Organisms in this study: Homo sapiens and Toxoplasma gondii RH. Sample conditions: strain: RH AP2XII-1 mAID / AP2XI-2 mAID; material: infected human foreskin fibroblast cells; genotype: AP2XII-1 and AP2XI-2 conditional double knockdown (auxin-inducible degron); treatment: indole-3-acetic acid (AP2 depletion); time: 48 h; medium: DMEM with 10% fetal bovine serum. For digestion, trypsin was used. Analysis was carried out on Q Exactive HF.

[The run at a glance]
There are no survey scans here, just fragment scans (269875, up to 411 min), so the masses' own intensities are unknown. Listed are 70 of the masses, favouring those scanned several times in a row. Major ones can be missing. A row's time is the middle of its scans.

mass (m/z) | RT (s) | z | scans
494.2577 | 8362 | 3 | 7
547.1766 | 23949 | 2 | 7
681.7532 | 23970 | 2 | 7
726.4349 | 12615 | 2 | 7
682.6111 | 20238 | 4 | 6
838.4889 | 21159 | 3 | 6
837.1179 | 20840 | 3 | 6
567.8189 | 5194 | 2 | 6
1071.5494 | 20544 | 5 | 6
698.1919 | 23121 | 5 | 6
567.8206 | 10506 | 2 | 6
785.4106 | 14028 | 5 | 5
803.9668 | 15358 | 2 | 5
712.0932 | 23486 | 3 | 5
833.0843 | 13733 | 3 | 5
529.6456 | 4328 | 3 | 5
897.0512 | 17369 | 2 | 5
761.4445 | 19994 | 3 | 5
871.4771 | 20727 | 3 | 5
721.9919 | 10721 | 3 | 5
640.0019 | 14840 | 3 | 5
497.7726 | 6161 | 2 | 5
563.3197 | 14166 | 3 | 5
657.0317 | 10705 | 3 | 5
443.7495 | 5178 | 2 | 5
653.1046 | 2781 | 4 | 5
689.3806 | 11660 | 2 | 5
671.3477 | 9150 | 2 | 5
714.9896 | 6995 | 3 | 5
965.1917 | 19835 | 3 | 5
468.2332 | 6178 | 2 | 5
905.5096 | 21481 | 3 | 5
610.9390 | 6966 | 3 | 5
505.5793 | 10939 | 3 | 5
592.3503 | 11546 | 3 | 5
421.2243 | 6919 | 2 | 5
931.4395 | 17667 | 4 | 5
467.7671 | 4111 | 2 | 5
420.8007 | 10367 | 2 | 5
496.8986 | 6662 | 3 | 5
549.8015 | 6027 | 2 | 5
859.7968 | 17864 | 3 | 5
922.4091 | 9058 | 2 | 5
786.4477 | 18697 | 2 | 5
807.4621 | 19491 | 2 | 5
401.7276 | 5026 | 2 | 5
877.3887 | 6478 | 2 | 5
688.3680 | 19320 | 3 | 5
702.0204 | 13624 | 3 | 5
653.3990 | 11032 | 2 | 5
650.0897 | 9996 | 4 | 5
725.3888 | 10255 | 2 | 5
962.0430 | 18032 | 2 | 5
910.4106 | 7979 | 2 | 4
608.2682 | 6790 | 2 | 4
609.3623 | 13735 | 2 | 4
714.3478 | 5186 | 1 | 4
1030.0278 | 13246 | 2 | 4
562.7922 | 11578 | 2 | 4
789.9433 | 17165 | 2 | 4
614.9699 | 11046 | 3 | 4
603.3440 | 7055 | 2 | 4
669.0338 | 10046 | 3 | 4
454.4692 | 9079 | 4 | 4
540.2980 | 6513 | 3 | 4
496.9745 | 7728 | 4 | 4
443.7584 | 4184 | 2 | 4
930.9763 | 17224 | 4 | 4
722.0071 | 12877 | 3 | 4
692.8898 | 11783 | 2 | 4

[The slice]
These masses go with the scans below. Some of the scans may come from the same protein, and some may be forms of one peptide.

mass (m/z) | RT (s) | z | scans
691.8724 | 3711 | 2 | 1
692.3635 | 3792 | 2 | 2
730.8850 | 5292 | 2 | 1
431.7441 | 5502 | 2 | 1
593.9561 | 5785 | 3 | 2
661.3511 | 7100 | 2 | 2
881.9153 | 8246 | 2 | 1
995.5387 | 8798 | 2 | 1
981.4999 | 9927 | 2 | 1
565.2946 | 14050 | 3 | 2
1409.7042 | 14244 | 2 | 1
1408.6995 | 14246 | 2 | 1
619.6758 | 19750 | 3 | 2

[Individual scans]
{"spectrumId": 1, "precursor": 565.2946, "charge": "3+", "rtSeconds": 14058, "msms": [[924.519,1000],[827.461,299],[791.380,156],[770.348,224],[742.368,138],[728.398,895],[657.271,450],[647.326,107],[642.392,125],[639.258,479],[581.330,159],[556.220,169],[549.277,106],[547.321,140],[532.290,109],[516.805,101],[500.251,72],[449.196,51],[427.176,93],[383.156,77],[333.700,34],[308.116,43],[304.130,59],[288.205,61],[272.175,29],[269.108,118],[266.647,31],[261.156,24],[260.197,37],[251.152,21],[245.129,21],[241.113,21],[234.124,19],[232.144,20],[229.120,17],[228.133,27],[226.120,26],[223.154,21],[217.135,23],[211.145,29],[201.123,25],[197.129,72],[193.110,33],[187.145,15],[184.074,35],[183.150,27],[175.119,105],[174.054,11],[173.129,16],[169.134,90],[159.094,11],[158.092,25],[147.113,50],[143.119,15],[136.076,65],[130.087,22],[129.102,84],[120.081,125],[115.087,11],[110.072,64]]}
Assignment: HMTGETLPVFSSFLK
Confidence in the match: high
Alternative assignments: n/a
Source protein: Phosphatidylserine decarboxylase proenzyme, mitochondrial (TGVEG_225550, V4ZB70, Toxoplasma gondii)
Interpreted peaks: y1 +K 147.113, y2 +L 260.197, y5 +SSF 581.330, y6 +F 728.398, y7 +V 827.461, y8 +P 924.519, b2 +HM 269.108, b4 +TG 427.176, b5 +E 556.220, b6 +T 657.271, b7 +L 770.348, y1-H2O 129.102, y1-NH3 130.087, b6-H2O 639.258, a2 241.113, internal-PV-CO 169.134, internal-LP-CO 183.150, internal-PV 197.129, internal-LP 211.145, imm(H) 110.072, imm(F) 120.081

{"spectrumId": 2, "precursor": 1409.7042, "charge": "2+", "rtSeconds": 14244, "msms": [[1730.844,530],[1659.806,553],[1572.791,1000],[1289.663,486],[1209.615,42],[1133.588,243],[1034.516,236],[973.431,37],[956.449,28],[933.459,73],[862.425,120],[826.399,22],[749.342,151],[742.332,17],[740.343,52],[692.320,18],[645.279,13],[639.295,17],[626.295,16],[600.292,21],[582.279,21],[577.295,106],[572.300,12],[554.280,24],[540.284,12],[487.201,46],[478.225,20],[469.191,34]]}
Assignment: EIEDIGTQSLASPADGVVTALGDVSSER at M+2
Confidence in the match: high
Alternative assignments: n/a
Source protein: Phosphatidylserine decarboxylase proenzyme, mitochondrial (TGVEG_225550, V4ZB70, Toxoplasma gondii)
Interpreted peaks: y4 478.225, y5 +V 577.295, y6 +D 692.320, y7 +G 749.342, y8 +L 862.425, y9 +A 933.459, y10 +T 1034.516, y11 +V 1133.588, y13 +GV 1289.663, y16 +PAD 1572.791, y17 +S 1659.806, y18 +A 1730.844, b4 487.201, b5 +I 600.292, b9 973.431, b4-H2O 469.191, b5-H2O 582.279, b6-H2O 639.295, b7-H2O 740.343

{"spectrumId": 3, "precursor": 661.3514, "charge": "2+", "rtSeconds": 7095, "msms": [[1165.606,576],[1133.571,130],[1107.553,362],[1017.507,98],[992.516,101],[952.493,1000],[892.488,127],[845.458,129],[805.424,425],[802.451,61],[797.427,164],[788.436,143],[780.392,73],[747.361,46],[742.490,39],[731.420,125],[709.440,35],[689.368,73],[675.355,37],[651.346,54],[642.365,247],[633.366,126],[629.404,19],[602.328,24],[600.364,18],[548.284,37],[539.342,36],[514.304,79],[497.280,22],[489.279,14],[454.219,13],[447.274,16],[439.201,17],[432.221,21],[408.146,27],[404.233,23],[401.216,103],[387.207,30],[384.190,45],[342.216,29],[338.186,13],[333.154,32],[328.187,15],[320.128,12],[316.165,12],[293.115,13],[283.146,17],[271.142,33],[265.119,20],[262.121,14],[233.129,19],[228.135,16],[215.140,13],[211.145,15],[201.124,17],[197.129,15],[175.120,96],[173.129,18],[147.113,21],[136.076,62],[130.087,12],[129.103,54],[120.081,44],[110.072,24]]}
Assignment: GVGGVFYQLPER
Confidence in the match: high
Alternative assignments: n/a
Source protein: DNA-directed RNA polymerase II RPB9 (BN1205_046650, V4ZL37, Toxoplasma gondii)
Interpreted peaks: y1 +R 175.120, y3 +PE 401.216, y4 +L 514.304, y5 +Q 642.365, y6 +Y 805.424, y7 +F 952.493, y10 +GGV 1165.606, b4 271.142, y3-NH3 384.190, a2 129.103, internal-LP 211.145, internal-FYQ 439.201, imm(F) 120.081, imm(Y) 136.076

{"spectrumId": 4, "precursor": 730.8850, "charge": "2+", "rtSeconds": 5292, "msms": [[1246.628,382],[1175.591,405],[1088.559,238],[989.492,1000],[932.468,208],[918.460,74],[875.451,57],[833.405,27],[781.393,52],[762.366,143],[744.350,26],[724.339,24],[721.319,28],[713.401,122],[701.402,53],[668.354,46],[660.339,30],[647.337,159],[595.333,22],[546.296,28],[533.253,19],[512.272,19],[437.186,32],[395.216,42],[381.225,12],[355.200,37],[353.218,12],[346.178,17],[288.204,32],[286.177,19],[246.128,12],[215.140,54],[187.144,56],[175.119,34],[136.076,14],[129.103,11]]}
Assignment: TLASVGGIDTEEIR
Confidence in the match: high
Alternative assignments: n/a
Source protein: Phosphatidylserine decarboxylase proenzyme, mitochondrial (TGVEG_225550, V4ZB70, Toxoplasma gondii)
Interpreted peaks: y1 +R 175.119, y2 +I 288.204, y5 +TEE 647.337, y6 +D 762.366, y7 +I 875.451, y8 +G 932.468, y9 +G 989.492, y10 +V 1088.559, y11 +S 1175.591, y12 +A 1246.628, b2 +TL 215.140, b3 +A 286.177, y6-H2O 744.350, b4-H2O 355.200, a2 187.144

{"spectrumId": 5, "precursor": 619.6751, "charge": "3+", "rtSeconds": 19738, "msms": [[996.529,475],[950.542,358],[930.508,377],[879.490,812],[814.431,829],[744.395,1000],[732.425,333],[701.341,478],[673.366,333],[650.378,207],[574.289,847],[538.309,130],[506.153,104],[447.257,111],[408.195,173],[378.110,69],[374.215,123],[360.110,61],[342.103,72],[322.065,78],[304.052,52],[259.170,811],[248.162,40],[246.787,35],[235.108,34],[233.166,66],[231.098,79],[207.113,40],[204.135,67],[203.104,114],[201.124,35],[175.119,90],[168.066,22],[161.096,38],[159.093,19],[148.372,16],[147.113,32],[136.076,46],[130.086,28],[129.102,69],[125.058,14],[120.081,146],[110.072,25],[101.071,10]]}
Assignment: KGDTLDALLSVADALAQR
Confidence in the match: fairly high
Alternative assignments: n/a
Source protein: Putative transmembrane protein (BN1205_044720, V4ZH06, Toxoplasma gondii)
Interpreted peaks: y1 +R 175.119, y3 +AQ 374.215, y6 +DAL 673.366, y7 +A 744.395, y9 +SV 930.508, b7 701.341, b8 +L 814.431, b10-H2O 996.529, internal-LS 201.124, imm(Q) 101.071

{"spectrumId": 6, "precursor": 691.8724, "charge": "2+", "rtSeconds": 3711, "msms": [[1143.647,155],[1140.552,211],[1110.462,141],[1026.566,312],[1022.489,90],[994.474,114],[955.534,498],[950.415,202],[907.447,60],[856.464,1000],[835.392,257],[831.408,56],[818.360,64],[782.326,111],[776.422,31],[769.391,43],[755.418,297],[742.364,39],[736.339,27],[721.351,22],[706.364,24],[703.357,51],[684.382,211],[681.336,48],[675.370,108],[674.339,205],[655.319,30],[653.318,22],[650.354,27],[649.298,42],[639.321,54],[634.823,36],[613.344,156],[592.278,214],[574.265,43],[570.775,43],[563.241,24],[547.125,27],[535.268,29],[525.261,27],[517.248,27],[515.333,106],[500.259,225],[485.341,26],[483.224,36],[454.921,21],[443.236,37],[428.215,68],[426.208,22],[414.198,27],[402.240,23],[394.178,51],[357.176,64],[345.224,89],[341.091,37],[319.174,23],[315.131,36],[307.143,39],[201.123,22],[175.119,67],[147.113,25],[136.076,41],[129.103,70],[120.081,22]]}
Assignment: LDQAVTAALGPNGR
Confidence in the match: high
Alternative assignments: n/a
Source protein: Phosphatidylserine decarboxylase proenzyme, mitochondrial (TGVEG_225550, V4ZB70, Toxoplasma gondii)
Interpreted peaks: y1 +R 175.119, y4 +PNG 443.236, y5 +G 500.259, y6 +L 613.344, y7 +A 684.382, y8 +A 755.418, y9 +T 856.464, y10 +V 955.534, y11 +A 1026.566, b3 +LDQ 357.176, b4 +A 428.215, y4-NH3 426.208, a2 201.123, internal-DQA 315.131, internal-DQAV 414.198

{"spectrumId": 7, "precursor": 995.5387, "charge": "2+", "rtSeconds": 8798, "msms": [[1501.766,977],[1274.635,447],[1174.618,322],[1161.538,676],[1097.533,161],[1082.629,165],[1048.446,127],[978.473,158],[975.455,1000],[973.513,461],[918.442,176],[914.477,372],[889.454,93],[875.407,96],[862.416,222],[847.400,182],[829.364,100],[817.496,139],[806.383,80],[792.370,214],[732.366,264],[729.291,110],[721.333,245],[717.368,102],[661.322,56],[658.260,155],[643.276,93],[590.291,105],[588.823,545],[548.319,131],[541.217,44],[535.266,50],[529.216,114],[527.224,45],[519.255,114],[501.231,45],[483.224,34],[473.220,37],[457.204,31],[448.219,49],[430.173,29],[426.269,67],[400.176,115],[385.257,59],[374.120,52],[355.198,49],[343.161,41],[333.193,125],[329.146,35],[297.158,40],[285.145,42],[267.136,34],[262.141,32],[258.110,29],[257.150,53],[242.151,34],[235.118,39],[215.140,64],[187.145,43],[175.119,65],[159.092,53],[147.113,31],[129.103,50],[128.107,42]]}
Assignment: TLASVGGIDTEEIRYPLR
Confidence in the match: fairly high
Alternative assignments: n/a
Source protein: Phosphatidylserine decarboxylase proenzyme, mitochondrial (TGVEG_225550, V4ZB70, Toxoplasma gondii)
Interpreted peaks: y1 +R 175.119, y3 +PL 385.257, y4 +Y 548.319, y9^2 588.823, b2 +TL 215.140, y10-NH3 1274.635, y13-NH3 1501.766, b4-H2O 355.198, a2 187.145, internal-GGID 343.161

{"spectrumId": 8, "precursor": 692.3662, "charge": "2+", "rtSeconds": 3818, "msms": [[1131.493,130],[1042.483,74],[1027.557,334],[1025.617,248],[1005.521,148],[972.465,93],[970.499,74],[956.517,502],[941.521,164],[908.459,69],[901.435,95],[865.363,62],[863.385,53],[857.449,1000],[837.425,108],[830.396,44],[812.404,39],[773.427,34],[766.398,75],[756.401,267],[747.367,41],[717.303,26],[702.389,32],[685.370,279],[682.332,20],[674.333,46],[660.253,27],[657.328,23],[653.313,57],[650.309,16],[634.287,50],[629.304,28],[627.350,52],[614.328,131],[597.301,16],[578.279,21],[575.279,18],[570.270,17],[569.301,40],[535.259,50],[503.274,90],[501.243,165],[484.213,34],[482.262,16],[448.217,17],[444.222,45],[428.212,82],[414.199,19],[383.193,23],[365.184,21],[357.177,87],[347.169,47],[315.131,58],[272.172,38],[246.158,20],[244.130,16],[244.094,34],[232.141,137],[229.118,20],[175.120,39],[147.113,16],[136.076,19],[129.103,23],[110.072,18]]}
Relative to scan 6, this peptide measures about 0.99 Da heavier. Shared peaks include that scan's b3, b4 and y1. Moved by the same mass: scan 6's y4 to 444.222, y5 to 501.243, y6 to 614.328, y7 to 685.370, y8 to 756.401.
Assignment: LDQAVTAALGPN[Deamidated]GR
Confidence in the match: high
Alternative assignments: n/a
Source protein: Phosphatidylserine decarboxylase proenzyme, mitochondrial (TGVEG_225550, V4ZB70, Toxoplasma gondii)
Interpreted peaks: y1 +R 175.120, y2 +G 232.141, y3 +N[Deamidated] 347.169, y4 +P 444.222, y5 +G 501.243, y6 +L 614.328, y7 +A 685.370, y8 +A 756.401, y9 +T 857.449, y10 +V 956.517, y11 +A 1027.557, b2 +LD 229.118, b3 +Q 357.177, b4 +A 428.212, y5-NH3 484.213, y6-NH3 597.301, y12-H2O^2 569.301, internal-DQ 244.094, internal-TAA 244.130, internal-DQA 315.131, internal-LGPN[Deamidated] 383.193, internal-DQAV 414.199

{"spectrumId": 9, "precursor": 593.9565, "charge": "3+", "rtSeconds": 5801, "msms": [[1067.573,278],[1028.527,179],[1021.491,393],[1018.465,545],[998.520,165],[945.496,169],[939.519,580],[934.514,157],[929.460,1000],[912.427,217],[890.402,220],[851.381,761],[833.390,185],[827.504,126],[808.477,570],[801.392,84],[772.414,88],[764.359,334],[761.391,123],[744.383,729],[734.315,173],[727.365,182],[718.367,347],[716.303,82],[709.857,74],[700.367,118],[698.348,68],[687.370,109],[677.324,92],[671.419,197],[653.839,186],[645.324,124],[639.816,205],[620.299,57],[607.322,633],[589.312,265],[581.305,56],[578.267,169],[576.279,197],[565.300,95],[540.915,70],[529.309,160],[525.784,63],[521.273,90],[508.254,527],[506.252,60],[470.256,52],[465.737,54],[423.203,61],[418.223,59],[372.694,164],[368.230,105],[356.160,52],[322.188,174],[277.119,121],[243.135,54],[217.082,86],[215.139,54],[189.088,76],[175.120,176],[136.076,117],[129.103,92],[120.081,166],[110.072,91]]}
Assignment: QPFEYSVGQHVGEFR
Confidence in the match: high
Alternative assignments: n/a
Source protein: Phosphatidylserine decarboxylase proenzyme, mitochondrial (TGVEG_225550, V4ZB70, Toxoplasma gondii)
Interpreted peaks: y1 +R 175.120, y2 +F 322.188, y4 +GE 508.254, y5 +V 607.322, y6 +H 744.383, y6^2 372.694, y8 +GQ 929.460, y9 +V 1028.527, y11^2 +YS 639.816, y5-H2O 589.312, y8-NH3 912.427, y9-NH3^2 506.252, b3-NH3 356.160, b6-H2O 734.315, b7-H2O 833.390, b8-H2O 890.402, b9-H2O 1018.465, b10-H2O^2 578.267, internal-FE 277.119, imm(H) 110.072, imm(F) 120.081, imm(Y) 136.076

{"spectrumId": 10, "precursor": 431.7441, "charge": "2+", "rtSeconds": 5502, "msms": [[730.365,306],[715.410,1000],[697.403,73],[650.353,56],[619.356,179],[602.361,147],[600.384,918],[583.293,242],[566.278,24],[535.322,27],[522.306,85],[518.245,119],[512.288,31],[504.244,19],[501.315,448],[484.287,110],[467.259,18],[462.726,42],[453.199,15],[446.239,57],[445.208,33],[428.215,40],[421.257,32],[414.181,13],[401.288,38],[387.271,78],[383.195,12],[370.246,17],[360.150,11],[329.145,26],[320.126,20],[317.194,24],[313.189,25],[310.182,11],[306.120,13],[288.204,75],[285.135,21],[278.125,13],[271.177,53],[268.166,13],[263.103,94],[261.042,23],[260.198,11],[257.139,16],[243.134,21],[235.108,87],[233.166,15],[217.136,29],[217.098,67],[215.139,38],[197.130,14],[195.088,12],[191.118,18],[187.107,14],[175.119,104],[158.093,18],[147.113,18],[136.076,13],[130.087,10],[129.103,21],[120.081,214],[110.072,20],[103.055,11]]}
Assignment: FDVNVLR
Confidence in the match: high
Alternative assignments: n/a
Source protein: Phosphatidylserine decarboxylase proenzyme, mitochondrial (TGVEG_225550, V4ZB70, Toxoplasma gondii)
Interpreted peaks: y1 +R 175.119, y2 +L 288.204, y3 +V 387.271, y4 +N 501.315, y5 +V 600.384, y6 +D 715.410, b2 +FD 263.103, y1-NH3 158.093, y2-NH3 271.177, y3-NH3 370.246, y4-NH3 484.287, y6-H2O 697.403, a2 235.108, internal-VNV 313.189, internal-DVN 329.145, internal-DVNV 428.215, imm(F) 120.081

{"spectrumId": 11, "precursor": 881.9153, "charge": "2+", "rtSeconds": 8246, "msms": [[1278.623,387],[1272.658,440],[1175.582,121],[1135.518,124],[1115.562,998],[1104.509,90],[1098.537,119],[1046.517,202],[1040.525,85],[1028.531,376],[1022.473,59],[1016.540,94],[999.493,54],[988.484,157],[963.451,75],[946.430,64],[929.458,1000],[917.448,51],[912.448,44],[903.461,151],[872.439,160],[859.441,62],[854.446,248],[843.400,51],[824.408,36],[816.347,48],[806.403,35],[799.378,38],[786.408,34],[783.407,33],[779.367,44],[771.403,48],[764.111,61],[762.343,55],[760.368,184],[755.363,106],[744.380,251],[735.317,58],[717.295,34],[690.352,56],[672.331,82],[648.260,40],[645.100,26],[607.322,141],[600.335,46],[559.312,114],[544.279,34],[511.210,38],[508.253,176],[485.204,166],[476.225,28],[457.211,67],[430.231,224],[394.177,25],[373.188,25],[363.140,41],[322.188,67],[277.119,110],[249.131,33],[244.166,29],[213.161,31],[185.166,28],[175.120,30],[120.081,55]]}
Compared with scan 9, the neutral mass is about 17.03 Da lighter. Recurring here: scan 9's y1, y2, y4, y5, y6, y8 and y9.
Assignment: [Gln->pyro-Glu]-QPFEYSVGQHVGEFR
Confidence in the match: high
Alternative assignments: n/a
Source protein: Phosphatidylserine decarboxylase proenzyme, mitochondrial (TGVEG_225550, V4ZB70, Toxoplasma gondii)
Interpreted peaks: y1 +R 175.120, y2 +F 322.188, y4 +GE 508.253, y5 +V 607.322, y6 +H 744.380, y7 +Q 872.439, y8 +G 929.458, y9 +V 1028.531, y10 +S 1115.562, y11 +Y 1278.623, b4 485.204, y10-NH3 1098.537, b6-H2O 717.295, a4 457.211, internal-FE 277.119, imm(F) 120.081

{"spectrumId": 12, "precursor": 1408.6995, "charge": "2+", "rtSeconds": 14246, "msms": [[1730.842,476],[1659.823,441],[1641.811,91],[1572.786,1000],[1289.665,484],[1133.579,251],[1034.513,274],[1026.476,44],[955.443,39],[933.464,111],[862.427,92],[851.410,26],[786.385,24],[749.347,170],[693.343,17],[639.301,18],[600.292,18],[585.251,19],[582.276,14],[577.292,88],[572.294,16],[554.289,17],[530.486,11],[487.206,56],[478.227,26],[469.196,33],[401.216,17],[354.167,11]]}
Assignment: EIEDIGTQSLASPADGVVTALGDVSSER
Confidence in the match: fairly high
Alternative assignments: n/a
Source protein: Phosphatidylserine decarboxylase proenzyme, mitochondrial (TGVEG_225550, V4ZB70, Toxoplasma gondii)
Interpreted peaks: y4 478.227, y5 +V 577.292, y7 +GD 749.347, y8 +L 862.427, y9 +A 933.464, y10 +T 1034.513, y11 +V 1133.579, y13 +GV 1289.665, y16 +PAD 1572.786, y17 +S 1659.823, y18 +A 1730.842, b4 487.206, b5 +I 600.292, y17-H2O 1641.811, b3-H2O 354.167, b4-H2O 469.196, b5-H2O 582.276, b6-H2O 639.301, b9-H2O 955.443, a5 572.294

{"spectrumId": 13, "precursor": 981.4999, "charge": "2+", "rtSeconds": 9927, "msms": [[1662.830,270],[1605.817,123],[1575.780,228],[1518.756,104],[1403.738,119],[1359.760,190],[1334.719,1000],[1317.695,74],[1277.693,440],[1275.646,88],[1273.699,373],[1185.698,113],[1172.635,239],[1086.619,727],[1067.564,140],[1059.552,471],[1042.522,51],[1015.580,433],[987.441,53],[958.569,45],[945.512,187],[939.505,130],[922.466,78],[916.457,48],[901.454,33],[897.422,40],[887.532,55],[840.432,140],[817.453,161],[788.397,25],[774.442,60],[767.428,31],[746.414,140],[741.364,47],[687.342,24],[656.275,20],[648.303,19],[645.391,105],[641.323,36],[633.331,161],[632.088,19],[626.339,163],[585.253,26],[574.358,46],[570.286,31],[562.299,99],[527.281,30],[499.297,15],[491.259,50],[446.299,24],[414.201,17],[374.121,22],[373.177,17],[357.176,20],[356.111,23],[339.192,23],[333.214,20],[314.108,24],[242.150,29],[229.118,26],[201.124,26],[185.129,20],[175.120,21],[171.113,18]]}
Assignment: VEEDESSVAGALEAGALSVK at M+1
Confidence in the match: high
Alternative assignments: n/a
Source protein: DNA-directed RNA polymerase II RPB9 (BN1205_046650, V4ZL37, Toxoplasma gondii)
Interpreted peaks: y3 +SVK 333.214, y4 +L 446.299, y6 +GA 574.358, y7 +A 645.391, y8 +E 774.442, y9 +L 887.532, y10 +A 958.569, y11 +G 1015.580, y12 +A 1086.619, y13 +V 1185.698, y15 +SS 1359.760, b2 +VE 229.118, y11-H2O^2 499.297, y19-H2O^2 922.466, a2 201.124, internal-GAL 242.150, internal-EED-H2O 356.111, internal-EED 374.121

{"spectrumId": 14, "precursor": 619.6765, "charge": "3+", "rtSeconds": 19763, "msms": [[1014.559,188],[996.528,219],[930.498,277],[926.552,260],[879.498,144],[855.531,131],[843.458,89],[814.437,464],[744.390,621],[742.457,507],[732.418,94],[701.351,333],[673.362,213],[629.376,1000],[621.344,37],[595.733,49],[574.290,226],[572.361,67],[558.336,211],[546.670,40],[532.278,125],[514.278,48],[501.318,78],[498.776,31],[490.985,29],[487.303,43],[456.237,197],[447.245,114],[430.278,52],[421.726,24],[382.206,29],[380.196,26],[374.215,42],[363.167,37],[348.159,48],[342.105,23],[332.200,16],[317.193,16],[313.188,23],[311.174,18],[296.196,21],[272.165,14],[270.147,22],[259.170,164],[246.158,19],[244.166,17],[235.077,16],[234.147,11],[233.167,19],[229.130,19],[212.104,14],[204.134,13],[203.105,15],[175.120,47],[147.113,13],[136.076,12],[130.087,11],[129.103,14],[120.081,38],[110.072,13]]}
Same precursor as scan 5 and at about the same time. Recurring here: that scan's b7, b8, y1, y3, y6, y7 and y9.
Assignment: KGDTLDALLSVADALAQR
Confidence in the match: high
Alternative assignments: n/a
Source protein: Putative transmembrane protein (BN1205_044720, V4ZH06, Toxoplasma gondii)
Interpreted peaks: y1 +R 175.120, y3 +AQ 374.215, y4 +L 487.303, y5 +A 558.336, y6 +D 673.362, y7 +A 744.390, y8 +V 843.458, y9 +S 930.498, b7 701.351, b8 +L 814.437, b10 +LS 1014.559, b10-H2O 996.528, b10-H2O^2 498.776, internal-LAQ 313.188

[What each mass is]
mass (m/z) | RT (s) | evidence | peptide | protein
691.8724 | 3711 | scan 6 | LDQAVTAALGPNGR | Phosphatidylserine decarboxylase proenzyme, mitochondrial (V4ZB70)
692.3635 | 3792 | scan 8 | LDQAVTAALGPN[Deamidated]GR | Phosphatidylserine decarboxylase proenzyme, mitochondrial (V4ZB70)
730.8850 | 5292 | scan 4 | TLASVGGIDTEEIR | Phosphatidylserine decarboxylase proenzyme, mitochondrial (V4ZB70)
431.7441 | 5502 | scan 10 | FDVNVLR | Phosphatidylserine decarboxylase proenzyme, mitochondrial (V4ZB70)
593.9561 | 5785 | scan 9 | QPFEYSVGQHVGEFR | Phosphatidylserine decarboxylase proenzyme, mitochondrial (V4ZB70)
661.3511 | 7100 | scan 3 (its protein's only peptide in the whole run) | GVGGVFYQLPER | DNA-directed RNA polymerase II RPB9 (V4ZL37) (rests on one peptide)
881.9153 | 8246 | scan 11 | [Gln->pyro-Glu]-QPFEYSVGQHVGEFR | Phosphatidylserine decarboxylase proenzyme, mitochondrial (V4ZB70)
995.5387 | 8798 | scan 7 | TLASVGGIDTEEIRYPLR | Phosphatidylserine decarboxylase proenzyme, mitochondrial (V4ZB70)
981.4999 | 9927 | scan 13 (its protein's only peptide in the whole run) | VEEDESSVAGALEAGALSVK at M+1 | DNA-directed RNA polymerase II RPB9 (V4ZL37) (rests on one peptide)
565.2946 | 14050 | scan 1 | HMTGETLPVFSSFLK | Phosphatidylserine decarboxylase proenzyme, mitochondrial (V4ZB70)
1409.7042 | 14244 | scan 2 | EIEDIGTQSLASPADGVVTALGDVSSER at M+2 | Phosphatidylserine decarboxylase proenzyme, mitochondrial (V4ZB70)
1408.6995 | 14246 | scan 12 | EIEDIGTQSLASPADGVVTALGDVSSER | Phosphatidylserine decarboxylase proenzyme, mitochondrial (V4ZB70)
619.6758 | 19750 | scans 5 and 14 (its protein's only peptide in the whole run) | KGDTLDALLSVADALAQR | Putative transmembrane protein (V4ZH06) (rests on one peptide)

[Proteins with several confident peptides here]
- Scans 1, 2, 4, 6, 7, 8, 9, 10, 11 and 12: 7 peptides of Phosphatidylserine decarboxylase proenzyme, mitochondrial (TGVEG_225550, V4ZB70, Toxoplasma gondii). These scans cover residues 74-87, 160-177, 196-223, 273-294 and 362-376 of its 427 residues.
- Scans 3 and 13: 2 peptides of DNA-directed RNA polymerase II RPB9 (BN1205_046650, V4ZL37, Toxoplasma gondii). These scans cover residues 88-99 and 160-179 of its 250 residues.